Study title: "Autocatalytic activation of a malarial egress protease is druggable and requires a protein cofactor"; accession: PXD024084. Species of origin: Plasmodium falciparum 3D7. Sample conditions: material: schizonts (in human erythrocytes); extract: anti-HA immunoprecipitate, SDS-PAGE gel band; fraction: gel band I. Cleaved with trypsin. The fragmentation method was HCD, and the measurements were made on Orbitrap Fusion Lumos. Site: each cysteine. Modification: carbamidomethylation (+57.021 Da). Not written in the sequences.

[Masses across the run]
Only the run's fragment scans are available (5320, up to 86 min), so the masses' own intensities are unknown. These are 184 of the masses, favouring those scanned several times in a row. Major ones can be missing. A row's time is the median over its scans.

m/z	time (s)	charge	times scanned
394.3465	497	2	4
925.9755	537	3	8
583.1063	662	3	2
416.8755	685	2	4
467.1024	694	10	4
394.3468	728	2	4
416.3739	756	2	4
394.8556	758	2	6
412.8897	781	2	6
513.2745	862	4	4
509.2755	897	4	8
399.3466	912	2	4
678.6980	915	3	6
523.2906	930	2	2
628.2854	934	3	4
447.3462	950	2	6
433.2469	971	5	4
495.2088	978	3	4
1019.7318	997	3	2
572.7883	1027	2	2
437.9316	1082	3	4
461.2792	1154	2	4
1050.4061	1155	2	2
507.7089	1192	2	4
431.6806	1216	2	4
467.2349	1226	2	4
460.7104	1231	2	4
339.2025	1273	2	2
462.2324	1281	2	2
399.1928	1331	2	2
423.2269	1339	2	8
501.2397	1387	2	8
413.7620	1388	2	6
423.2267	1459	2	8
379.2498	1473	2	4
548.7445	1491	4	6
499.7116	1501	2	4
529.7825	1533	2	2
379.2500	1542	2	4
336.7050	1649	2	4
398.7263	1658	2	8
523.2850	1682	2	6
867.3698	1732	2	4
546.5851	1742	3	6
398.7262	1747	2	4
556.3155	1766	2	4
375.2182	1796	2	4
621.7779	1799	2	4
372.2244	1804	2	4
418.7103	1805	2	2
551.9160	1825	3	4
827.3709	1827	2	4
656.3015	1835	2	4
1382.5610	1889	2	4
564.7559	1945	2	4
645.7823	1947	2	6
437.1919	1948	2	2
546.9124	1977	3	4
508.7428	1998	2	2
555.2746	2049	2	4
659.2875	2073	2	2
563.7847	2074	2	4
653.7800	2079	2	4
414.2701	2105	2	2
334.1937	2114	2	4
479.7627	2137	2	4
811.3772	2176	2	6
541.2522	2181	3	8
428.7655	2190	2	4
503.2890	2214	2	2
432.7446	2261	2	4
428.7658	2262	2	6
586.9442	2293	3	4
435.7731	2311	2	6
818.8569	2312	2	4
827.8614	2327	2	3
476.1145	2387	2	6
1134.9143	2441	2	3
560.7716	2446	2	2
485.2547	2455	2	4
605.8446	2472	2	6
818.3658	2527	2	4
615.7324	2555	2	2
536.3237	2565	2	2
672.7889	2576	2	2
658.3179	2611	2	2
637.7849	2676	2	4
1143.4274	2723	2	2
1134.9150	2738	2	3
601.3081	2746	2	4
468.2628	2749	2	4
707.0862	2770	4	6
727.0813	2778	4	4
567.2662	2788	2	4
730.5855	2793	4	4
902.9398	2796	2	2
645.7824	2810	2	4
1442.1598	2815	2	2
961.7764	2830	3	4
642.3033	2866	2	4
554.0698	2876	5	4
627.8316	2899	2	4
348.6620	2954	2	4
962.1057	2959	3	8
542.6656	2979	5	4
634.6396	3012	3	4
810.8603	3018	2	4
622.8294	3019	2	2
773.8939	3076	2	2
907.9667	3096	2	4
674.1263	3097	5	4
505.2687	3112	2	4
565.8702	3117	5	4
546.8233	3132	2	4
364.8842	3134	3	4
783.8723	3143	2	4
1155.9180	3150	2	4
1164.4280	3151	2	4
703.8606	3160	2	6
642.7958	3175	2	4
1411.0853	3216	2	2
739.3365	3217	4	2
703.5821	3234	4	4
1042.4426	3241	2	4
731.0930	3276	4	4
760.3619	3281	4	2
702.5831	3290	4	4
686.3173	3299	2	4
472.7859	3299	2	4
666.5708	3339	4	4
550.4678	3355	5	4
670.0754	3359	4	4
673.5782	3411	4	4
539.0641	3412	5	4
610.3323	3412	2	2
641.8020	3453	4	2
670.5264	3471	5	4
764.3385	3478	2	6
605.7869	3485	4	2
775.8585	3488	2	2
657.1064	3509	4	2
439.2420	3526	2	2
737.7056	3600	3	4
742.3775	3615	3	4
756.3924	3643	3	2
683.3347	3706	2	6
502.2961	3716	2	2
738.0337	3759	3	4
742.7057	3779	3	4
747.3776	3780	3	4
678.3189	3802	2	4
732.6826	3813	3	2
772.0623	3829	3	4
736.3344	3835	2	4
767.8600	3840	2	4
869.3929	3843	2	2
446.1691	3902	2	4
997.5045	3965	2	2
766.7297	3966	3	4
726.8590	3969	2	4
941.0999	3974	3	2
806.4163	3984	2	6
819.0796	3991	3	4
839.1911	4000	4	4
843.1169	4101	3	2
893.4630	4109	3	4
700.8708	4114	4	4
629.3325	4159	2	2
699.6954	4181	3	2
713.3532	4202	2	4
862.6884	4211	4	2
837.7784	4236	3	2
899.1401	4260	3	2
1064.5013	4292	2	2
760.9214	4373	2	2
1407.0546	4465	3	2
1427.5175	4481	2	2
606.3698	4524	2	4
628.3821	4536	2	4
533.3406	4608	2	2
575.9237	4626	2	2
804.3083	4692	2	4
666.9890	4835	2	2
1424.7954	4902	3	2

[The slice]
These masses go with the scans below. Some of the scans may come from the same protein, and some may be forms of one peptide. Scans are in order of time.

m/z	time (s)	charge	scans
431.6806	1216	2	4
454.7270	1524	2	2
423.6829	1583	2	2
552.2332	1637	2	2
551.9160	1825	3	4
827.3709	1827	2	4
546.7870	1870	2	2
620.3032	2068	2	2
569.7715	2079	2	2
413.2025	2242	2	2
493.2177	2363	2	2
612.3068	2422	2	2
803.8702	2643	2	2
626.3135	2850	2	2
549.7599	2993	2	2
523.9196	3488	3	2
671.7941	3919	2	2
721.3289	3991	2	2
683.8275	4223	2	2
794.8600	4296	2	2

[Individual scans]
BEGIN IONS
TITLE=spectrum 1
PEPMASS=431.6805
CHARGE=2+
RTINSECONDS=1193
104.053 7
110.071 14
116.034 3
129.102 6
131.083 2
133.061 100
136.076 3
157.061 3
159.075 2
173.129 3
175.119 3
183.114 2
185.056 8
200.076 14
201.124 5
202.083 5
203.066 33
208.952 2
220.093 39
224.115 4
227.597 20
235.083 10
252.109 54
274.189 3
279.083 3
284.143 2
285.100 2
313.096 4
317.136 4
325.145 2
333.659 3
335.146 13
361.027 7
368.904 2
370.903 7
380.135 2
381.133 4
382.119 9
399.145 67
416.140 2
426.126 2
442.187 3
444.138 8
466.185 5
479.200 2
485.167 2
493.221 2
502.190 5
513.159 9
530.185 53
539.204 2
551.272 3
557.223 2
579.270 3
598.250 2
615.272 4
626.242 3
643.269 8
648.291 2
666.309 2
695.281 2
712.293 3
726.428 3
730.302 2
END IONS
Top hit: NHM[+15.9949]MLSN
Estimated probability: 0.99
From: Merozoite surface protein MSA180 (PF3D7_1014100, Q8IJQ4)
Explained peaks: 133.061 y1, 220.093 y2, 252.109 b2, 399.145 b3, 530.185 b4, 643.269 b5, 730.302 b6, 116.034 y1-NH3, 202.083 y2-H2O, 203.066 y2-NH3, 235.083 b2-NH3, 335.146 b3-CH4SO, 381.133 b3-H2O, 382.119 b3-NH3, 466.185 b4-CH4SO, 513.159 b4-NH3, 579.270 b5-CH4SO, 626.242 b5-NH3, 712.293 b6-H2O, 224.115 a2, 502.190 a4, 615.272 a5, 173.129 int LS-CO, 183.114 int LS-H2O, 201.124 int LS, 279.083 int M[+15.9949]M, 285.100 int HM[+15.9949], 416.140 int HM[+15.9949]M, 479.200 int M[+15.9949]MLS, 104.053 imm(M), 110.071 imm(H)

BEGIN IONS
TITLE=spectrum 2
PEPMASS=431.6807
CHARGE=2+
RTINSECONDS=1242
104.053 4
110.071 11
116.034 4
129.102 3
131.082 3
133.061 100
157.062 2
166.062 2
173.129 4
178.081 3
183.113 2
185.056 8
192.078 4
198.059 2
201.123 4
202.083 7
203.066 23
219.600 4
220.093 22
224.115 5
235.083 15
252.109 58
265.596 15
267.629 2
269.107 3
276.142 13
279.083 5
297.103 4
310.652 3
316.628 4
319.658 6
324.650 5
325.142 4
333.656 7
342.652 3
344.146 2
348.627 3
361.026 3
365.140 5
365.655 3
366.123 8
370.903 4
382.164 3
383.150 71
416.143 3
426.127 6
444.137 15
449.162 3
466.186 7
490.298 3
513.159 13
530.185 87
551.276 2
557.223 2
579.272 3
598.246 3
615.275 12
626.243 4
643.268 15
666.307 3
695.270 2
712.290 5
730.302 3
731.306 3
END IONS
Same precursor as scan 1. A modification may sit on another residue here, which would move the fragments between the two sites. The peaks in common include scan 1's b2, b4, b5, b6, y1 and y2.
Top hit: NHMM[+15.9949]LSN
Estimated probability: 0.98
From: Merozoite surface protein MSA180 (PF3D7_1014100, Q8IJQ4)
Explained peaks: 133.061 y1, 220.093 y2, 252.109 b2, 383.150 b3, 530.185 b4, 265.596 b4^2, 643.268 b5, 730.302 b6, 365.655 b6^2, 116.034 y1-NH3, 202.083 y2-H2O, 203.066 y2-NH3, 235.083 b2-NH3, 365.140 b3-H2O, 366.123 b3-NH3, 466.186 b4-CH4SO, 513.159 b4-NH3, 579.272 b5-CH4SO, 626.243 b5-NH3, 666.307 b6-CH4SO, 712.290 b6-H2O, 224.115 a2, 615.275 a5, 173.129 int LS-CO, 183.113 int LS-H2O, 201.123 int LS, 269.107 int HM, 279.083 int MM[+15.9949], 416.143 int HMM[+15.9949], 104.053 imm(M), 110.071 imm(H)

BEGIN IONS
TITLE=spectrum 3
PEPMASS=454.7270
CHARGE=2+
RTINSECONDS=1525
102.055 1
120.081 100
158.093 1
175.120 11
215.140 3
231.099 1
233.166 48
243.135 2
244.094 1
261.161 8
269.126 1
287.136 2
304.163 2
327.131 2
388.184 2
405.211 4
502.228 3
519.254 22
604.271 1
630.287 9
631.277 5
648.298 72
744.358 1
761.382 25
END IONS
Top hit: FLENTER
Estimated probability: 0.99
From: Merozoite surface protein MSA180 (PF3D7_1014100, Q8IJQ4)
Explained peaks: 175.120 y1, 304.163 y2, 405.211 y3, 519.254 y4, 648.298 y5, 761.382 y6, 261.161 b2, 158.093 y1-NH3, 287.136 y2-NH3, 388.184 y3-NH3, 502.228 y4-NH3, 630.287 y5-H2O, 631.277 y5-NH3, 744.358 y6-NH3, 233.166 a2, 215.140 int LE-CO, 231.099 int TE, 243.135 int LE, 244.094 int EN, 102.055 imm(E), 120.081 imm(F)

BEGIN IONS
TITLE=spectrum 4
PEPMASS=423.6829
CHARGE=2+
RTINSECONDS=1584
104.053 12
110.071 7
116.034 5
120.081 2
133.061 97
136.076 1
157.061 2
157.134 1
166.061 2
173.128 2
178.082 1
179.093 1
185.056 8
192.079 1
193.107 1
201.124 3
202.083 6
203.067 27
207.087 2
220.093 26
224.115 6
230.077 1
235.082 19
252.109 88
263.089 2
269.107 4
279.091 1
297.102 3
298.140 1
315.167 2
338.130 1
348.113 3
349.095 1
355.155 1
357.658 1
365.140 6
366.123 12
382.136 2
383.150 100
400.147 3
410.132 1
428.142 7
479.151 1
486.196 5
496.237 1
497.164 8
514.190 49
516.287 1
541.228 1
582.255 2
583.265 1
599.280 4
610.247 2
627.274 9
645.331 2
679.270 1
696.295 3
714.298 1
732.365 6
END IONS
Compared with scan 1, the neutral mass is about 16.00 Da lighter. Shared peaks include that scan's b2, y1 and y2. Moved by the same mass: that scan's b3 to 383.150, b4 to 514.190, b5 to 627.274.
Top hit: NHMMLSN
Estimated probability: 0.98
From: Merozoite surface protein MSA180 (PF3D7_1014100, Q8IJQ4)
Explained peaks: 133.061 y1, 220.093 y2, 252.109 b2, 383.150 b3, 514.190 b4, 627.274 b5, 357.658 b6^2, 116.034 y1-NH3, 202.083 y2-H2O, 203.067 y2-NH3, 315.167 y3-H2O, 235.082 b2-NH3, 365.140 b3-H2O, 366.123 b3-NH3, 497.164 b4-NH3, 610.247 b5-NH3, 696.295 b6-H2O, 224.115 a2, 355.155 a3, 486.196 a4, 599.280 a5, 173.128 int LS-CO, 201.124 int LS, 263.089 int MM, 269.107 int HM, 400.147 int HMM, 104.053 imm(M), 110.071 imm(H)

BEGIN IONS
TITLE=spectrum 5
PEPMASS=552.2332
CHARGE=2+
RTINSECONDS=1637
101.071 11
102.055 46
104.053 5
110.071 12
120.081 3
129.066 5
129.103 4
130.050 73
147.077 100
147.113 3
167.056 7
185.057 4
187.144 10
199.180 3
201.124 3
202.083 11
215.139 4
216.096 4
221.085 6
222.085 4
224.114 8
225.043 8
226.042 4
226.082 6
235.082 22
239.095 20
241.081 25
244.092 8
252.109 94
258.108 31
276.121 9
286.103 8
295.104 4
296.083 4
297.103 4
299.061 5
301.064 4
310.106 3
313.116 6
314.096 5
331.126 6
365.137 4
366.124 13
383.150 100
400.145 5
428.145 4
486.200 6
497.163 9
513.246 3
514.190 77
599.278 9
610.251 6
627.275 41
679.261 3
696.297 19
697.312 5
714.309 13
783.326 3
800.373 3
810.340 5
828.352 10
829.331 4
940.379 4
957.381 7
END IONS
Compared with scan 4, this peptide measures about 257.10 Da heavier. Recurring here: that scan's b2, b3, b4 and b5.
Top hit: NHMMLSNEQ
Estimated probability: 0.99
From: Merozoite surface protein MSA180 (PF3D7_1014100, Q8IJQ4)
Explained peaks: 147.077 y1, 276.121 y2, 252.109 b2, 383.150 b3, 514.190 b4, 627.275 b5, 714.309 b6, 828.352 b7, 129.066 y1-H2O, 130.050 y1-NH3, 258.108 y2-H2O, 235.082 b2-NH3, 365.137 b3-H2O, 366.124 b3-NH3, 497.163 b4-NH3, 610.251 b5-NH3, 696.297 b6-H2O, 810.340 b7-H2O, 224.114 a2, 599.278 a5, 201.124 int LS, 202.083 int SN, 216.096 int NE-CO, 226.082 int NE-H2O, 244.092 int NE, 313.116 int SNE-H2O, 331.126 int SNE, 400.145 int HMM, 101.071 imm(Q), 102.055 imm(E), 104.053 imm(M), 110.071 imm(H)

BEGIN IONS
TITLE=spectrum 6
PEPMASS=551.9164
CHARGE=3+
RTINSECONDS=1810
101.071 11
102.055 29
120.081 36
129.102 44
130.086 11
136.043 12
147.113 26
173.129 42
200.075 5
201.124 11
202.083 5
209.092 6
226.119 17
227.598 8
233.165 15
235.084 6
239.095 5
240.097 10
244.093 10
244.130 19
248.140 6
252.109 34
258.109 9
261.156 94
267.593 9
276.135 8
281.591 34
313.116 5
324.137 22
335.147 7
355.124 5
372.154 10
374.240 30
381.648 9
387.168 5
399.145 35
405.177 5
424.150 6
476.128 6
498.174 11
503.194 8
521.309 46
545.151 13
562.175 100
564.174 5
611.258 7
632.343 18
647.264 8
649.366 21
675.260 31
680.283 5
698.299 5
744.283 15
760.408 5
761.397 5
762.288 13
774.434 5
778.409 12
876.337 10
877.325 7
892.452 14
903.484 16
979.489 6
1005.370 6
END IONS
Top hit: NHM[+15.9949]M[+31.9898]LSNEQFINK
Estimated probability: 0.90
From: Merozoite surface protein MSA180 (PF3D7_1014100, Q8IJQ4)
Explained peaks: 147.113 y1, 261.156 y2, 374.240 y3, 521.309 y4, 649.366 y5, 778.409 y6, 892.452 y7, 979.489 y8, 252.109 b2, 399.145 b3, 200.075 b3^2, 562.175 b4, 281.591 b4^2, 675.260 b5, 762.288 b6, 381.648 b6^2, 876.337 b7, 1005.370 b8, 503.194 b8^2, 129.102 y1-H2O, 130.086 y1-NH3, 244.130 y2-NH3, 632.343 y5-NH3, 235.084 b2-NH3, 335.147 b3-CH4SO, 498.174 b4-CH4SO, 545.151 b4-NH3, 611.258 b5-CH4SO, 744.283 b6-H2O, 647.264 a5, 173.129 int LS-CO, 201.124 int LS, 202.083 int SN, 240.097 int EQ-H2O, 244.093 int NE, 248.140 int QF-CO, 258.109 int EQ, 276.135 int QF, 372.154 int NEQ, 387.168 int EQF-H2O, 405.177 int EQF, 101.071 imm(Q), 102.055 imm(E), 120.081 imm(F)

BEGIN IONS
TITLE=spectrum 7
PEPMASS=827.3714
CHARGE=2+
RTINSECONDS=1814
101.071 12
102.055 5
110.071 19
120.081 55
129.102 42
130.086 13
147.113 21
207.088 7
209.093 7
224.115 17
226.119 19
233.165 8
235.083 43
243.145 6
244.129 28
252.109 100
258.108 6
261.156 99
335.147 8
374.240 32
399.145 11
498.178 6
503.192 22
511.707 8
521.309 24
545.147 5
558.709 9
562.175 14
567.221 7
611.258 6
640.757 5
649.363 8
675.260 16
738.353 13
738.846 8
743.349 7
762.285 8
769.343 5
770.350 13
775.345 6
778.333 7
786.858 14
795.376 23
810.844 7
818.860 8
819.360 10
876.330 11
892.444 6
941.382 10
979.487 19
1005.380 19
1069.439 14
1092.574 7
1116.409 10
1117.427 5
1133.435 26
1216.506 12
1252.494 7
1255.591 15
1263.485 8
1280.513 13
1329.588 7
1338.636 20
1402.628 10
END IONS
Same neutral mass as scan 6, in a different charge state and at about the same time. Shared peaks include scan 6's b8^2, y1, y2, y3, y4, y5, y7 and y8.
Top hit: NHM[+15.9949]M[+31.9898]LSNEQFINK
Estimated probability: 0.90
From: Merozoite surface protein MSA180 (PF3D7_1014100, Q8IJQ4)
Explained peaks: 147.113 y1, 261.156 y2, 374.240 y3, 521.309 y4, 649.363 y5, 892.444 y7, 979.487 y8, 1092.574 y9, 1255.591 y10, 1402.628 y11, 770.350 y12^2, 252.109 b2, 399.145 b3, 562.175 b4, 675.260 b5, 762.285 b6, 876.330 b7, 1005.380 b8, 503.192 b8^2, 1133.435 b9, 567.221 b9^2, 1280.513 b10, 640.757 b10^2, 129.102 y1-H2O, 130.086 y1-NH3, 243.145 y2-H2O, 244.129 y2-NH3, 1338.636 y11-CH4SO, 738.353 y12-CH4SO^2, 235.083 b2-NH3, 335.147 b3-CH4SO, 498.178 b4-CH4SO, 545.147 b4-NH3, 611.258 b5-CH4SO, 941.382 b8-CH4SO, 1069.439 b9-CH4SO, 1116.409 b9-NH3, 558.709 b9-NH3^2, 1216.506 b10-CH4SO, 1263.485 b10-NH3, 1329.588 b11-CH4SO, 224.115 a2, 795.376 parent-CH4SO^2, 818.860 parent-NH3^2, 258.108 int EQ, 101.071 imm(Q), 102.055 imm(E), 110.071 imm(H), 120.081 imm(F), 819.360 parent-NH3^2 M+1

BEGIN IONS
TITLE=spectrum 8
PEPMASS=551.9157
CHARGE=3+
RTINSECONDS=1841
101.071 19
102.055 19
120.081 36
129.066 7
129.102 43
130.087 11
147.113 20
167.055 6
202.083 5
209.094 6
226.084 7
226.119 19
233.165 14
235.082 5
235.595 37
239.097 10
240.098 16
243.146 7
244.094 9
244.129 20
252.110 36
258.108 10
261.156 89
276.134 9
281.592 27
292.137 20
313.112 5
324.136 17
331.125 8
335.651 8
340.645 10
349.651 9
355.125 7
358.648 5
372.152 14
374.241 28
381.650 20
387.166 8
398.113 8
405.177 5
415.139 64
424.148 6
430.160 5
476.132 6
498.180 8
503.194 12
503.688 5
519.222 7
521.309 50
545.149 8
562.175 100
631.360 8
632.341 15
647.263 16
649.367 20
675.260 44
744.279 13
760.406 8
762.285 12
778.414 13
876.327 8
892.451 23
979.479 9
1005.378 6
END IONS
Same precursor as scan 6. A modification may sit on another residue here, which would move the fragments between the two sites. Shared peaks include that scan's y1, y2, y3, y4, y5, y6, y7 and y8.
Top hit: NHM[+31.9898]M[+15.9949]LSNEQFINK
Estimated probability: 0.90
From: Merozoite surface protein MSA180 (PF3D7_1014100, Q8IJQ4)
Explained peaks: 147.113 y1, 261.156 y2, 374.241 y3, 521.309 y4, 649.367 y5, 778.414 y6, 892.451 y7, 979.479 y8, 252.110 b2, 415.139 b3, 562.175 b4, 281.592 b4^2, 675.260 b5, 762.285 b6, 381.650 b6^2, 876.327 b7, 1005.378 b8, 503.194 b8^2, 129.102 y1-H2O, 130.087 y1-NH3, 243.146 y2-H2O, 244.129 y2-NH3, 632.341 y5-NH3, 760.406 y6-H2O, 235.082 b2-NH3, 398.113 b3-NH3, 498.180 b4-CH4SO, 545.149 b4-NH3, 744.279 b6-H2O, 430.160 b7-NH3^2, 647.263 a5, 202.083 int SN, 226.084 int NE-H2O, 240.098 int EQ-H2O, 244.094 int NE, 258.108 int EQ, 276.134 int QF, 313.112 int SNE-H2O, 331.125 int SNE, 372.152 int NEQ, 387.166 int EQF-H2O, 405.177 int EQF, 519.222 int NEQF, 101.071 imm(Q), 102.055 imm(E), 120.081 imm(F)

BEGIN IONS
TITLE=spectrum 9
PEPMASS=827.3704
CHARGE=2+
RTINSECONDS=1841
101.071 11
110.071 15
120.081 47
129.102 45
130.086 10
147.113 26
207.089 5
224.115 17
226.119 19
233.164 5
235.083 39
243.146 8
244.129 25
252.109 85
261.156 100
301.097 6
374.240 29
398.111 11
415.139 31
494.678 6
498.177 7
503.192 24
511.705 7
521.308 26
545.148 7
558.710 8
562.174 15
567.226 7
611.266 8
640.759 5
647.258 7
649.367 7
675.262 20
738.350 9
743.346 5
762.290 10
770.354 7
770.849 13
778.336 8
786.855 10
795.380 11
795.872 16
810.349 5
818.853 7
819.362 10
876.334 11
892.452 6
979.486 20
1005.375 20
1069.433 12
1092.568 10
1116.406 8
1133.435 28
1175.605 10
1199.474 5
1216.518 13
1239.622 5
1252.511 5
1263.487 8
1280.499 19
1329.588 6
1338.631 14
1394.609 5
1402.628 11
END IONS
The same neutral mass as scan 8, in a different charge state and at about the same time. Shared peaks include scan 8's b8^2, y1, y2, y3, y4, y5, y7 and y8.
Top hit: NHM[+31.9898]M[+15.9949]LSNEQFINK
Estimated probability: 0.90
From: Merozoite surface protein MSA180 (PF3D7_1014100, Q8IJQ4)
Explained peaks: 147.113 y1, 261.156 y2, 374.240 y3, 521.308 y4, 649.367 y5, 892.452 y7, 979.486 y8, 1092.568 y9, 1402.628 y11, 770.354 y12^2, 252.109 b2, 415.139 b3, 562.174 b4, 675.262 b5, 762.290 b6, 876.334 b7, 1005.375 b8, 503.192 b8^2, 1133.435 b9, 567.226 b9^2, 1280.499 b10, 640.759 b10^2, 129.102 y1-H2O, 130.086 y1-NH3, 243.146 y2-H2O, 244.129 y2-NH3, 1175.605 y10-CH4SO, 1338.631 y11-CH4SO, 738.350 y12-CH4SO^2, 235.083 b2-NH3, 398.111 b3-NH3, 498.177 b4-CH4SO, 545.148 b4-NH3, 494.678 b8-NH3^2, 1069.433 b9-CH4SO, 1116.406 b9-NH3, 558.710 b9-NH3^2, 1263.487 b10-NH3, 1329.588 b11-CH4SO, 224.115 a2, 1252.511 a10, 818.853 parent-NH3^2, 301.097 int HM[+31.9898], 101.071 imm(Q), 110.071 imm(H), 120.081 imm(F)

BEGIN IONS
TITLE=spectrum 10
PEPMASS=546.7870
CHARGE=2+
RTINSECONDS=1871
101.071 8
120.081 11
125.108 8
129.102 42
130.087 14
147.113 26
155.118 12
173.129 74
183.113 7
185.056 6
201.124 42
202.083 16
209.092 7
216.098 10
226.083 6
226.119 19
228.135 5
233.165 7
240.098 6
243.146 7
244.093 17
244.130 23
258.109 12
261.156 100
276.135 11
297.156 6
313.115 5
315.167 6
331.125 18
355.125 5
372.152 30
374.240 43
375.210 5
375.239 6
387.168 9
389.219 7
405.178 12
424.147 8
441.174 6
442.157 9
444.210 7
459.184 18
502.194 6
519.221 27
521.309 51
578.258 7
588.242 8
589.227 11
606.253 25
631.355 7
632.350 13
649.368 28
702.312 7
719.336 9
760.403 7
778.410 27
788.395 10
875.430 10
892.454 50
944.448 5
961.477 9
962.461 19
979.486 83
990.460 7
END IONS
Relative to scan 8, this peptide measures about 561.17 Da lighter. Recurring here: that scan's y1, y2, y3, y4, y5, y6, y7 and y8. Shifted by that mass: that scan's b6 to 201.124 (b2 here), b7 to 315.167 (b3 here), b8 to 444.210 (b4 here).
Top hit: LSNEQFINK
Estimated probability: 0.99
From: Merozoite surface protein MSA180 (PF3D7_1014100, Q8IJQ4)
Explained peaks: 147.113 y1, 261.156 y2, 374.240 y3, 521.309 y4, 649.368 y5, 778.410 y6, 892.454 y7, 979.486 y8, 201.124 b2, 315.167 b3, 444.210 b4, 719.336 b6, 129.102 y1-H2O, 130.087 y1-NH3, 243.146 y2-H2O, 244.130 y2-NH3, 760.403 y6-H2O, 875.430 y7-NH3, 961.477 y8-H2O, 962.461 y8-NH3, 183.113 b2-H2O, 297.156 b3-H2O, 702.312 b6-NH3, 173.129 a2, 202.083 int SN, 216.098 int NE-CO, 226.083 int NE-H2O, 228.135 int IN, 240.098 int EQ-H2O, 244.093 int NE, 258.109 int EQ, 276.135 int QF, 313.115 int SNE-H2O, 331.125 int SNE, 372.152 int NEQ, 387.168 int EQF-H2O, 389.219 int QFI, 405.178 int EQF, 459.184 int SNEQ, 519.221 int NEQF, 101.071 imm(Q), 120.081 imm(F)

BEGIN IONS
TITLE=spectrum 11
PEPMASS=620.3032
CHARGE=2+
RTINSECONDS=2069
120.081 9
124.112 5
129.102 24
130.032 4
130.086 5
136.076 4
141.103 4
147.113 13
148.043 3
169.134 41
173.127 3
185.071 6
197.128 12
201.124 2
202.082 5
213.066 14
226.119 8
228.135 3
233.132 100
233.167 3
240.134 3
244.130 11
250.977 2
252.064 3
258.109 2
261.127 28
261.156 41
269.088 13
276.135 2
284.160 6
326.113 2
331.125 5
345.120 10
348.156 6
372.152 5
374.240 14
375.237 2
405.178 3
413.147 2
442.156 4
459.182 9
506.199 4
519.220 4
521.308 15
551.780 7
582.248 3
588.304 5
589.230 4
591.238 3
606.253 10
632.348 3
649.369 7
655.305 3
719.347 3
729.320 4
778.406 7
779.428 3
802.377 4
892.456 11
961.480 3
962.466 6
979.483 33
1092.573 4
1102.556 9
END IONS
Against scan 10, this peptide measures about 147.03 Da heavier. Recurring here: that scan's y1, y2, y3, y4, y5, y6, y7 and y8. Moved by the same mass: scan 10's b2 to 348.156 (b3 here), b4 to 591.238 (b5 here).
Top hit: M[+15.9949]LSNEQFINK
Estimated probability: 0.99
From: Merozoite surface protein MSA180 (PF3D7_1014100, Q8IJQ4)
Explained peaks: 147.113 y1, 261.156 y2, 374.240 y3, 521.308 y4, 649.369 y5, 778.406 y6, 892.456 y7, 979.483 y8, 1092.573 y9, 261.127 b2, 348.156 b3, 591.238 b5, 129.102 y1-H2O, 130.086 y1-NH3, 244.130 y2-NH3, 632.348 y5-NH3, 961.480 y8-H2O, 962.466 y8-NH3, 197.128 b2-CH4SO, 284.160 b3-CH4SO, 655.305 b6-CH4SO, 802.377 b7-CH4SO, 233.132 a2, 588.304 parent-CH4SO^2, 173.127 int LS-CO, 201.124 int LS, 202.082 int SN, 228.135 int IN, 258.109 int EQ, 276.135 int QF, 331.125 int SNE, 372.152 int NEQ, 405.178 int EQF, 459.182 int SNEQ, 519.220 int NEQF, 120.081 imm(F)

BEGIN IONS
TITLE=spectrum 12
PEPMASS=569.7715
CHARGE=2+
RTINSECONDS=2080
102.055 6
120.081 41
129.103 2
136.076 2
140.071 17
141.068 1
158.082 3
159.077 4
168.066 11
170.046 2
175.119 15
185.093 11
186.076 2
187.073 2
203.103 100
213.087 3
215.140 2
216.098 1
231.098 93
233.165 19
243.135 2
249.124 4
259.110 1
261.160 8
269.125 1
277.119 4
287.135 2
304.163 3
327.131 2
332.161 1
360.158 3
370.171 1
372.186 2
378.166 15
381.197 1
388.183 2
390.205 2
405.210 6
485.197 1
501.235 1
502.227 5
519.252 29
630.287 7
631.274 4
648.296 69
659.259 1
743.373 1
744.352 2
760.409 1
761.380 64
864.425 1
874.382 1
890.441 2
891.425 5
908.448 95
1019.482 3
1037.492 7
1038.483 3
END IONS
Compared with scan 3, the neutral mass is about 230.09 Da heavier. Shared peaks include scan 3's y1, y2, y3, y4, y5 and y6.
Top hit: TEFLENTER
Estimated probability: 0.99
From: Merozoite surface protein MSA180 (PF3D7_1014100, Q8IJQ4)
Explained peaks: 175.119 y1, 304.163 y2, 405.210 y3, 519.252 y4, 648.296 y5, 761.380 y6, 381.197 y6^2, 908.448 y7, 1037.492 y8, 231.098 b2, 378.166 b3, 287.135 y2-NH3, 388.183 y3-NH3, 502.227 y4-NH3, 630.287 y5-H2O, 631.274 y5-NH3, 743.373 y6-H2O, 744.352 y6-NH3, 372.186 y6-H2O^2, 890.441 y7-H2O, 891.425 y7-NH3, 1019.482 y8-H2O, 213.087 b2-H2O, 360.158 b3-H2O, 203.103 a2, 215.140 int LE-CO, 216.098 int NT, 233.165 int FL-CO, 243.135 int LE, 249.124 int EF-CO, 259.110 int EF-H2O, 261.160 int FL, 277.119 int EF, 390.205 int EFL, 102.055 imm(E), 120.081 imm(F)

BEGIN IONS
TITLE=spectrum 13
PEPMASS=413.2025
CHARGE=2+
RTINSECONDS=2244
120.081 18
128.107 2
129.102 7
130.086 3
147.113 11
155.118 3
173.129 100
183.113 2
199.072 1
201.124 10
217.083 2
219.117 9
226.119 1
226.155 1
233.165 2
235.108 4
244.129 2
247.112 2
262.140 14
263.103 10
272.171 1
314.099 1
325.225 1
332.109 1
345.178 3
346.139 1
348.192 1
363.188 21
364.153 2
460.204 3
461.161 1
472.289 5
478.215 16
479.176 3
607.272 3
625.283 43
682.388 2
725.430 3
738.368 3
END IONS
Top hit: SLFDTDK
Estimated probability: 0.99
From: Merozoite surface protein MSA180 (PF3D7_1014100, Q8IJQ4)
Explained peaks: 147.113 y1, 262.140 y2, 363.188 y3, 478.215 y4, 625.283 y5, 738.368 y6, 201.124 b2, 348.192 b3, 129.102 y1-H2O, 130.086 y1-NH3, 244.129 y2-H2O, 345.178 y3-H2O, 460.204 y4-H2O, 607.272 y5-H2O, 183.113 b2-H2O, 173.129 a2, 199.072 int DT-H2O, 217.083 int DT, 235.108 int FD-CO, 263.103 int FD, 314.099 int DTD-H2O, 332.109 int DTD, 346.139 int FDT-H2O, 364.153 int FDT, 479.176 int FDTD, 120.081 imm(F)

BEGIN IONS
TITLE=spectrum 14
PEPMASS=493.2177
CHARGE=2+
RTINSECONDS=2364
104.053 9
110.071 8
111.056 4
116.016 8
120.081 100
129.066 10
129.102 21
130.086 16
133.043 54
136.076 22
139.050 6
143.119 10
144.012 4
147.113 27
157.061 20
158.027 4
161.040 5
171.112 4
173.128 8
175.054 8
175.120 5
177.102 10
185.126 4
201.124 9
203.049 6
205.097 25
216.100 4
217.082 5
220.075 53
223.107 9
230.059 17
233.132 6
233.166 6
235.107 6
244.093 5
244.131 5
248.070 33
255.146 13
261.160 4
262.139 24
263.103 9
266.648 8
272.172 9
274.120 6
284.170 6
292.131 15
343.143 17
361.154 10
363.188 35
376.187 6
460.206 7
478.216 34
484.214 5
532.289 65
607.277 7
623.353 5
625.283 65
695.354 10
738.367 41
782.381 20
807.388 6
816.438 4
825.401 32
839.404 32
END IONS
Compared with scan 13, the neutral mass is about 160.03 Da heavier. Recurring here: that scan's y1, y2, y3, y4, y5 and y6. Moved by the same mass: that scan's b2 to 361.154 (b3 here).
Top hit: CSLFDTDK
Estimated probability: 0.99
From: Merozoite surface protein MSA180 (PF3D7_1014100, Q8IJQ4)
Explained peaks: 147.113 y1, 262.139 y2, 363.188 y3, 478.216 y4, 625.283 y5, 738.367 y6, 825.401 y7, 248.070 b2, 361.154 b3, 129.102 y1-H2O, 130.086 y1-NH3, 244.131 y2-H2O, 460.206 y4-H2O, 607.277 y5-H2O, 807.388 y7-H2O, 230.059 b2-H2O, 343.143 b3-H2O, 133.043 a1, 220.075 a2, 484.214 parent-H2O^2, 173.128 int SL-CO, 201.124 int SL, 217.082 int DT, 233.166 int LF-CO, 235.107 int FD-CO, 261.160 int LF, 263.103 int FD, 376.187 int LFD, 120.081 imm(F)

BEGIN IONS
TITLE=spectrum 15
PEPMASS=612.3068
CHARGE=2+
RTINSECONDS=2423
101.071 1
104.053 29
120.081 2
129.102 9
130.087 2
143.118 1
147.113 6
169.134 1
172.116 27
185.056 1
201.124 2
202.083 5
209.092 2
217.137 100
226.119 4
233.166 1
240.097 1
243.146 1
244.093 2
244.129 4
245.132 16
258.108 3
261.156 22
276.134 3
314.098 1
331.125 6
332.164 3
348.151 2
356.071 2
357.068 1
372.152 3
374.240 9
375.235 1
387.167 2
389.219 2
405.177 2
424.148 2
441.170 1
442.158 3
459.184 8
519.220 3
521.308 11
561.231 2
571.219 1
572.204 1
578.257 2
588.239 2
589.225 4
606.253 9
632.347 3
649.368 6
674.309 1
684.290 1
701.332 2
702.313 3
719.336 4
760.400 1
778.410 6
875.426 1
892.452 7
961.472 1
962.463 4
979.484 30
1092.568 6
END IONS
Relative to scan 11, this peptide measures about 15.99 Da lighter. Shared peaks include that scan's y2, y3, y4, y5, y6, y7, y8 and y9. Moved by the same mass: scan 11's b2 to 245.132, b3 to 332.164.
Top hit: MLSNEQFINK
Estimated probability: 0.99
From: Merozoite surface protein MSA180 (PF3D7_1014100, Q8IJQ4)
Explained peaks: 147.113 y1, 261.156 y2, 374.240 y3, 521.308 y4, 649.368 y5, 778.410 y6, 892.452 y7, 979.484 y8, 1092.568 y9, 245.132 b2, 332.164 b3, 129.102 y1-H2O, 130.087 y1-NH3, 243.146 y2-H2O, 244.129 y2-NH3, 632.347 y5-NH3, 760.400 y6-H2O, 875.426 y7-NH3, 961.472 y8-H2O, 962.463 y8-NH3, 217.137 a2, 201.124 int LS, 202.083 int SN, 240.097 int EQ-H2O, 244.093 int NE, 258.108 int EQ, 276.134 int QF, 331.125 int SNE, 372.152 int NEQ, 387.167 int EQF-H2O, 389.219 int QFI, 405.177 int EQF, 459.184 int SNEQ, 519.220 int NEQF, 101.071 imm(Q), 104.053 imm(M), 120.081 imm(F)

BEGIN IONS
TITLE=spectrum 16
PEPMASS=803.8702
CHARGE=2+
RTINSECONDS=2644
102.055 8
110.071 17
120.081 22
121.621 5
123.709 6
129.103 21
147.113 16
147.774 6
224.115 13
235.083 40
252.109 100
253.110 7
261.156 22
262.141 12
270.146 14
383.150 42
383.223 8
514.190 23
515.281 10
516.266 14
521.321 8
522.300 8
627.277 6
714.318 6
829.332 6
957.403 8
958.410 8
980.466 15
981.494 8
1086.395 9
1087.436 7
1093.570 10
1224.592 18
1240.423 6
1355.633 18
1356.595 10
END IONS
Against scan 5, this peptide measures about 503.27 Da heavier. The peaks in common include that scan's b2, b3, b4, b5 and b6.
Top hit: NHMMLSNEQFIN[+0.9840]K
Estimated probability: 0.60
Not ruled out: NHMMLSN[+0.9840]EQFINK (confidence 0.25); NHMMLSNEQ[+0.9840]FINK (confidence 0.15)
The fragments leave the site open.
From: Merozoite surface protein MSA180 (PF3D7_1014100, Q8IJQ4)
Explained peaks (top candidate): 147.113 y1, 262.141 y2, 522.300 y4, 980.466 y8, 1093.570 y9, 1224.592 y10, 1355.633 y11, 252.109 b2, 383.150 b3, 514.190 b4, 627.277 b5, 714.318 b6, 957.403 b8, 129.103 y1-H2O, 235.083 b2-NH3, 224.115 a2, 102.055 imm(E), 110.071 imm(H), 120.081 imm(F), 958.410 b8 M+1

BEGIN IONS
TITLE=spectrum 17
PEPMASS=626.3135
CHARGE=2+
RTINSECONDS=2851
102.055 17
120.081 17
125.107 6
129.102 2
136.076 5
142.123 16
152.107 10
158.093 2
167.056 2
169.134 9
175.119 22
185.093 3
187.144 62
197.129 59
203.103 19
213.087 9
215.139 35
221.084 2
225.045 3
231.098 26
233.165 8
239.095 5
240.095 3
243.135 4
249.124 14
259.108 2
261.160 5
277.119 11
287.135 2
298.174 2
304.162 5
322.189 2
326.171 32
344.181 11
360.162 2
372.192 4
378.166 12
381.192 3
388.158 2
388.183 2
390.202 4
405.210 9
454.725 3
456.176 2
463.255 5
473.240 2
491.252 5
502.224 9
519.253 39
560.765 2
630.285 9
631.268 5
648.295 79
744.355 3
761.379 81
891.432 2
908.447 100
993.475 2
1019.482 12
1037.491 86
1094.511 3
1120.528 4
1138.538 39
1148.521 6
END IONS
Compared with scan 12, this peptide measures about 113.08 Da heavier. The peaks in common include that scan's y2, y3, y4, y5, y6, y6^2, y7 and y8. Moved by the same mass: scan 12's b2 to 344.181 (b3 here), b3 to 491.252 (b4 here).
Top hit: LTEFLENTER
Estimated probability: 0.99
From: Merozoite surface protein MSA180 (PF3D7_1014100, Q8IJQ4)
Explained peaks: 175.119 y1, 304.162 y2, 405.210 y3, 519.253 y4, 648.295 y5, 761.379 y6, 381.192 y6^2, 908.447 y7, 454.725 y7^2, 1037.491 y8, 1138.538 y9, 215.139 b2, 344.181 b3, 491.252 b4, 158.093 y1-NH3, 287.135 y2-NH3, 388.183 y3-NH3, 502.224 y4-NH3, 630.285 y5-H2O, 631.268 y5-NH3, 744.355 y6-NH3, 372.192 y6-H2O^2, 1019.482 y8-H2O, 1120.528 y9-H2O, 560.765 y9-H2O^2, 197.129 b2-H2O, 326.171 b3-H2O, 473.240 b4-H2O, 187.144 a2, 463.255 a4, 203.103 int TE-CO, 213.087 int TE-H2O, 231.098 int TE, 233.165 int FL-CO, 243.135 int LE, 249.124 int EF-CO, 259.108 int EF-H2O, 261.160 int FL, 277.119 int EF, 378.166 int TEF, 390.202 int EFL, 102.055 imm(E), 120.081 imm(F)

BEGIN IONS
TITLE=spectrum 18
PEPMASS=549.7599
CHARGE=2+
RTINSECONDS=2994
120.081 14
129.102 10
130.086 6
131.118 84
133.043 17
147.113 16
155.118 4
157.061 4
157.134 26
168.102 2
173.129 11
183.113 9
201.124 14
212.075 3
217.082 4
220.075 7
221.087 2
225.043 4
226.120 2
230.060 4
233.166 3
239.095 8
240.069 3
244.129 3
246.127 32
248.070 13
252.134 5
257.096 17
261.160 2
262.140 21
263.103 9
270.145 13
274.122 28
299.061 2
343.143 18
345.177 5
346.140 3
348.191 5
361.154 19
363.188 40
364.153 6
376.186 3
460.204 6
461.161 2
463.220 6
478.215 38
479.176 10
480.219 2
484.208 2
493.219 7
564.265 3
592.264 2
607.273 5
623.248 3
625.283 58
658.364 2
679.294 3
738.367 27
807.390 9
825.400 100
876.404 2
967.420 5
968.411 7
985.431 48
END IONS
Against scan 14, this peptide measures about 113.08 Da heavier. Shared peaks include scan 14's y1, y2, y3, y4, y5, y6 and y7. Shifted by that mass: scan 14's b2 to 361.154 (b3 here).
Top hit: LCSLFDTDK
Estimated probability: 0.99
From: Merozoite surface protein MSA180 (PF3D7_1014100, Q8IJQ4)
Explained peaks: 147.113 y1, 262.140 y2, 363.188 y3, 478.215 y4, 625.283 y5, 738.367 y6, 825.400 y7, 985.431 y8, 493.219 y8^2, 274.122 b2, 361.154 b3, 129.102 y1-H2O, 130.086 y1-NH3, 244.129 y2-H2O, 345.177 y3-H2O, 460.204 y4-H2O, 607.273 y5-H2O, 807.390 y7-H2O, 967.420 y8-H2O, 968.411 y8-NH3, 343.143 b3-H2O, 246.127 a2, 173.129 int SL-CO, 183.113 int SL-H2O, 201.124 int SL, 217.082 int DT, 220.075 int CS-CO, 230.060 int CS-H2O, 233.166 int LF-CO, 248.070 int CS, 261.160 int LF, 263.103 int FD, 346.140 int FDT-H2O, 348.191 int SLF, 364.153 int FDT, 376.186 int LFD, 463.220 int SLFD, 479.176 int FDTD, 120.081 imm(F), 133.043 imm(C(cam))

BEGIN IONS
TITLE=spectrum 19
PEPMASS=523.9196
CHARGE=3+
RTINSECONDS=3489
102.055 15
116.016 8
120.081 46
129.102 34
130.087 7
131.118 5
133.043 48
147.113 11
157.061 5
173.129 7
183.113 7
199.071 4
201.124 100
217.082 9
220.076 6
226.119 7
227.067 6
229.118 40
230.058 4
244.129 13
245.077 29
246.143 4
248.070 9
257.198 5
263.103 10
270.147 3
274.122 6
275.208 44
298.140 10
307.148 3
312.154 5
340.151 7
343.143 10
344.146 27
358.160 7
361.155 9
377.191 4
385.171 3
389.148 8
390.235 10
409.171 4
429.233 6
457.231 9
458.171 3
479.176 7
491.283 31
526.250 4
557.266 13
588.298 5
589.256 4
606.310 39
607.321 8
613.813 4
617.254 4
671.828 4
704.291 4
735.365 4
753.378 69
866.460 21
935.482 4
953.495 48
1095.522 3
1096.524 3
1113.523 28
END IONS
Top hit: VEDLCSLFDTDKK
Estimated probability: 0.99
From: Merozoite surface protein MSA180 (PF3D7_1014100, Q8IJQ4)
Explained peaks: 147.113 y1, 275.208 y2, 390.235 y3, 491.283 y4, 246.143 y4^2, 606.310 y5, 753.378 y6, 377.191 y6^2, 866.460 y7, 953.495 y8, 1113.523 y9, 557.266 y9^2, 613.813 y10^2, 229.118 b2, 344.146 b3, 457.231 b4, 617.254 b5, 704.291 b6, 129.102 y1-H2O, 130.087 y1-NH3, 257.198 y2-H2O, 588.298 y5-H2O, 735.365 y6-H2O, 935.482 y8-H2O, 1095.522 y9-H2O, 201.124 a2, 429.233 a4, 199.071 int DT-H2O, 217.082 int DT, 220.076 int CS-CO, 227.067 int ED-H2O, 230.058 int CS-H2O, 244.129 int DK, 245.077 int ED, 248.070 int CS, 263.103 int FD, 274.122 int LC, 340.151 int EDL-H2O, 343.143 int LCS-H2O, 358.160 int EDL, 361.155 int LCS, 389.148 int DLC, 479.176 int FDTD, 102.055 imm(E), 120.081 imm(F), 133.043 imm(C(cam)), 1096.524 y9-H2O M+1

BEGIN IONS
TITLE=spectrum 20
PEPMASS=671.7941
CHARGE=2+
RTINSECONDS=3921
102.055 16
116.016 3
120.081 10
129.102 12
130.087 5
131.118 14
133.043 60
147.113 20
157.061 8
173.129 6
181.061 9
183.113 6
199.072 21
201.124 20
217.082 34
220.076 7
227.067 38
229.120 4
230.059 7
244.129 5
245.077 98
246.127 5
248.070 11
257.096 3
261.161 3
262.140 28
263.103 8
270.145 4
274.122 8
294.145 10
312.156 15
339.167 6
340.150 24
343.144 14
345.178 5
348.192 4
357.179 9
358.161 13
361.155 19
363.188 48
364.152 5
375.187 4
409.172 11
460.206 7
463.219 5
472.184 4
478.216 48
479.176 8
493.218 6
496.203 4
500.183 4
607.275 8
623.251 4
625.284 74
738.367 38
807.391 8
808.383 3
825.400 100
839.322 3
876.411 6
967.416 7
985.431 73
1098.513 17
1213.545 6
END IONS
Compared with scan 18, this peptide measures about 244.07 Da heavier. The peaks in common include that scan's y2, y3, y4, y5, y6, y7, y8 and y8^2.
Top hit: EDLCSLFDTDK
Estimated probability: 0.99
From: Merozoite surface protein MSA180 (PF3D7_1014100, Q8IJQ4)
Explained peaks: 147.113 y1, 262.140 y2, 363.188 y3, 478.216 y4, 625.284 y5, 738.367 y6, 825.400 y7, 985.431 y8, 493.218 y8^2, 1098.513 y9, 1213.545 y10, 607.275 y10^2, 245.077 b2, 358.161 b3, 129.102 y1-H2O, 130.087 y1-NH3, 244.129 y2-H2O, 345.178 y3-H2O, 460.206 y4-H2O, 807.391 y7-H2O, 967.416 y8-H2O, 227.067 b2-H2O, 340.150 b3-H2O, 500.183 b4-H2O, 102.055 a1, 217.082 a2, 173.129 int SL-CO, 183.113 int SL-H2O, 201.124 int SL, 220.076 int CS-CO, 229.120 int DL, 230.059 int CS-H2O, 246.127 int LC-CO, 248.070 int CS, 261.161 int LF, 263.103 int FD, 274.122 int LC, 343.144 int LCS-H2O, 348.192 int SLF, 361.155 int LCS, 364.152 int FDT, 463.219 int SLFD, 479.176 int FDTD, 120.081 imm(F), 133.043 imm(C(cam))

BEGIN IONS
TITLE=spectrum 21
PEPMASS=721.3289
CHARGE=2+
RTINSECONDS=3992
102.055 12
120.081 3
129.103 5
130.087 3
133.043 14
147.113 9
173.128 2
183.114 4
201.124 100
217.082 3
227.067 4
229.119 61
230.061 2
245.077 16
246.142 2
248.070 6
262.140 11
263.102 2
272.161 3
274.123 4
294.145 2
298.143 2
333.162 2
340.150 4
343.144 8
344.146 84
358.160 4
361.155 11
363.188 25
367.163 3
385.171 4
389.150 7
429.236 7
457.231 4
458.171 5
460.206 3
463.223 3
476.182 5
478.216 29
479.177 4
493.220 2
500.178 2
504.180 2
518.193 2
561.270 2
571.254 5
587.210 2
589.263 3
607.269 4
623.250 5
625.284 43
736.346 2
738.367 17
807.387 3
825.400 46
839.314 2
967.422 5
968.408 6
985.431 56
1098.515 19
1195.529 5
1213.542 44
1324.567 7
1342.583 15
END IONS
Against scan 20, the neutral mass is about 99.07 Da heavier. Shared peaks include scan 20's y5, y6, y7, y8, y8^2, y9, y10 and y10^2. Moved by the same mass: that scan's b2 to 344.146 (b3 here), b3 to 457.231 (b4 here).
Top hit: VEDLCSLFDTDK
Estimated probability: 0.99
From: Merozoite surface protein MSA180 (PF3D7_1014100, Q8IJQ4)
Explained peaks: 147.113 y1, 262.140 y2, 363.188 y3, 478.216 y4, 625.284 y5, 738.367 y6, 825.400 y7, 985.431 y8, 493.220 y8^2, 1098.515 y9, 1213.542 y10, 607.269 y10^2, 1342.583 y11, 229.119 b2, 344.146 b3, 457.231 b4, 129.103 y1-H2O, 130.087 y1-NH3, 460.206 y4-H2O, 807.387 y7-H2O, 967.422 y8-H2O, 968.408 y8-NH3, 1195.529 y10-H2O, 1324.567 y11-H2O, 201.124 a2, 429.236 a4, 217.082 int DT, 227.067 int ED-H2O, 230.061 int CS-H2O, 245.077 int ED, 248.070 int CS, 263.102 int FD, 274.123 int LC, 340.150 int EDL-H2O, 343.144 int LCS-H2O, 358.160 int EDL, 361.155 int LCS, 389.150 int DLC, 476.182 int DLCS, 479.177 int FDTD, 518.193 int EDLC, 102.055 imm(E), 120.081 imm(F), 133.043 imm(C(cam))

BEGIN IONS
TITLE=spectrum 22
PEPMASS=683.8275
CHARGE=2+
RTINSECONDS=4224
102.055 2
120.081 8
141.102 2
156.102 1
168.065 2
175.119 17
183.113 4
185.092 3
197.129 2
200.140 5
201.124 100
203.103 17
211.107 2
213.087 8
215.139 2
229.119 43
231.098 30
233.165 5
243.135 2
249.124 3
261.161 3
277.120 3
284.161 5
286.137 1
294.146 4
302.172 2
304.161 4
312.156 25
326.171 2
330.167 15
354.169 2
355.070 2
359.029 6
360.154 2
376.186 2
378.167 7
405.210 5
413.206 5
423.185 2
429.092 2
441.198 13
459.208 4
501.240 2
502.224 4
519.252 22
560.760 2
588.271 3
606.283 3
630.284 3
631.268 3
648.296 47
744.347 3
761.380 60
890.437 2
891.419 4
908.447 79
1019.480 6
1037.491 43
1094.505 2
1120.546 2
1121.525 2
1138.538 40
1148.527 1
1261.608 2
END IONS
Relative to scan 17, the neutral mass is about 115.03 Da heavier. Recurring here: scan 17's y2, y3, y4, y5, y6, y7, y8 and y9. Shifted by that mass: scan 17's b2 to 330.167 (b3 here), b3 to 459.208 (b4 here), b4 to 606.283 (b5 here).
Top hit: N[+0.9840]LTEFLENTER
Estimated probability: 0.99
From: Merozoite surface protein MSA180 (PF3D7_1014100, Q8IJQ4)
Explained peaks: 175.119 y1, 304.161 y2, 405.210 y3, 519.252 y4, 648.296 y5, 761.380 y6, 908.447 y7, 1037.491 y8, 1138.538 y9, 229.119 b2, 330.167 b3, 459.208 b4, 606.283 b5, 501.240 y4-H2O, 502.224 y4-NH3, 630.284 y5-H2O, 631.268 y5-NH3, 744.347 y6-NH3, 890.437 y7-H2O, 891.419 y7-NH3, 1019.480 y8-H2O, 211.107 b2-H2O, 312.156 b3-H2O, 441.198 b4-H2O, 588.271 b5-H2O, 201.124 a2, 302.172 a3, 197.129 int LT-H2O, 203.103 int TE-CO, 213.087 int TE-H2O, 215.139 int LT, 231.098 int TE, 233.165 int FL-CO, 243.135 int LE, 249.124 int EF-CO, 261.161 int FL, 277.120 int EF, 360.154 int TEF-H2O, 378.167 int TEF, 102.055 imm(E), 120.081 imm(F)

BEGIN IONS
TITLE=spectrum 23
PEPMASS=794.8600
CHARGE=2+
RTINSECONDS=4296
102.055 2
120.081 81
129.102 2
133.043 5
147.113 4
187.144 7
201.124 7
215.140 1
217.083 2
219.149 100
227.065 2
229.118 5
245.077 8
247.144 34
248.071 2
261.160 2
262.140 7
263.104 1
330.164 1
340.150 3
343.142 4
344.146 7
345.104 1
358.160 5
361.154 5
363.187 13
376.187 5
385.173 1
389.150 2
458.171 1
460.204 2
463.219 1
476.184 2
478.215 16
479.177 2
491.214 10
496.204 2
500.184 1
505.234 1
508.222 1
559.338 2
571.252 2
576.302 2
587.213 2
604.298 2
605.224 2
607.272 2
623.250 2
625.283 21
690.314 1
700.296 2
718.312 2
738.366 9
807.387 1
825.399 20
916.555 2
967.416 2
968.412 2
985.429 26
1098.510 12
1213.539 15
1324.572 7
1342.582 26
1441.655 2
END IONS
Against scan 21, this peptide measures about 147.06 Da heavier. The peaks in common include that scan's y5, y6, y7, y8, y9, y10, y10^2 and y11. Moved by the same mass: that scan's b2 to 376.187 (b3 here), b3 to 491.214 (b4 here), b4 to 604.298 (b5 here).
Top hit: FVEDLCSLFDTDK
Estimated probability: 0.99
From: Merozoite surface protein MSA180 (PF3D7_1014100, Q8IJQ4)
Explained peaks: 147.113 y1, 262.140 y2, 363.187 y3, 478.215 y4, 625.283 y5, 738.366 y6, 825.399 y7, 985.429 y8, 1098.510 y9, 1213.539 y10, 607.272 y10^2, 1342.582 y11, 1441.655 y12, 247.144 b2, 376.187 b3, 491.214 b4, 604.298 b5, 129.102 y1-H2O, 460.204 y4-H2O, 807.387 y7-H2O, 967.416 y8-H2O, 1324.572 y11-H2O, 219.149 a2, 463.219 a4, 576.302 a5, 201.124 int SL, 217.083 int DT, 227.065 int ED-H2O, 229.118 int VE, 245.077 int ED, 248.071 int CS, 261.160 int LF, 263.104 int FD, 340.150 int EDL-H2O, 343.142 int LCS-H2O, 344.146 int VED, 358.160 int EDL, 361.154 int LCS, 389.150 int DLC, 476.184 int DLCS, 479.177 int FDTD, 508.222 int CSLF, 102.055 imm(E), 120.081 imm(F), 133.043 imm(C(cam)), 968.412 y8-H2O M+1

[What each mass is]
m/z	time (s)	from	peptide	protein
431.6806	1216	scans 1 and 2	NHM[+15.9949]MLSN	Merozoite surface protein MSA180 (Q8IJQ4)
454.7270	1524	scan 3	FLENTER	Merozoite surface protein MSA180 (Q8IJQ4)
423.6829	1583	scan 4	NHMMLSN	Merozoite surface protein MSA180 (Q8IJQ4)
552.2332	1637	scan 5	NHMMLSNEQ	Merozoite surface protein MSA180 (Q8IJQ4)
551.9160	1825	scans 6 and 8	NHM[+31.9898]M[+15.9949]LSNEQFINK	Merozoite surface protein MSA180 (Q8IJQ4)
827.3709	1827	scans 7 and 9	NHM[+31.9898]M[+15.9949]LSNEQFINK	Merozoite surface protein MSA180 (Q8IJQ4)
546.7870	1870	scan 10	LSNEQFINK	Merozoite surface protein MSA180 (Q8IJQ4)
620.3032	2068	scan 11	M[+15.9949]LSNEQFINK	Merozoite surface protein MSA180 (Q8IJQ4)
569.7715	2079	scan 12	TEFLENTER	Merozoite surface protein MSA180 (Q8IJQ4)
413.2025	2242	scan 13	SLFDTDK	Merozoite surface protein MSA180 (Q8IJQ4)
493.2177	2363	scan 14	CSLFDTDK	Merozoite surface protein MSA180 (Q8IJQ4)
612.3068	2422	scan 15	MLSNEQFINK	Merozoite surface protein MSA180 (Q8IJQ4)
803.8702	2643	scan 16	NHMMLSNEQFIN[+0.9840]K (site uncertain)	Merozoite surface protein MSA180 (Q8IJQ4)
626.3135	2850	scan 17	LTEFLENTER	Merozoite surface protein MSA180 (Q8IJQ4)
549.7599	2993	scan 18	LCSLFDTDK	Merozoite surface protein MSA180 (Q8IJQ4)
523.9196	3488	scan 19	VEDLCSLFDTDKK	Merozoite surface protein MSA180 (Q8IJQ4)
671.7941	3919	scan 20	EDLCSLFDTDK	Merozoite surface protein MSA180 (Q8IJQ4)
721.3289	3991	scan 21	VEDLCSLFDTDK	Merozoite surface protein MSA180 (Q8IJQ4)
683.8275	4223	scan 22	N[+0.9840]LTEFLENTER	Merozoite surface protein MSA180 (Q8IJQ4)
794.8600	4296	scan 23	FVEDLCSLFDTDK	Merozoite surface protein MSA180 (Q8IJQ4)

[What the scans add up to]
- Scans 1, 2, 3, 4, 5, 6, 7, 8, 9, 10, 11, 12, 13, 14, 15, 16, 17, 18, 19, 20, 21, 22 and 23: 16 peptides of Merozoite surface protein MSA180 (PF3D7_1014100, Q8IJQ4). These scans cover residues 1186-1199, 1204-1214 and 1221-1233 of its 1455 residues.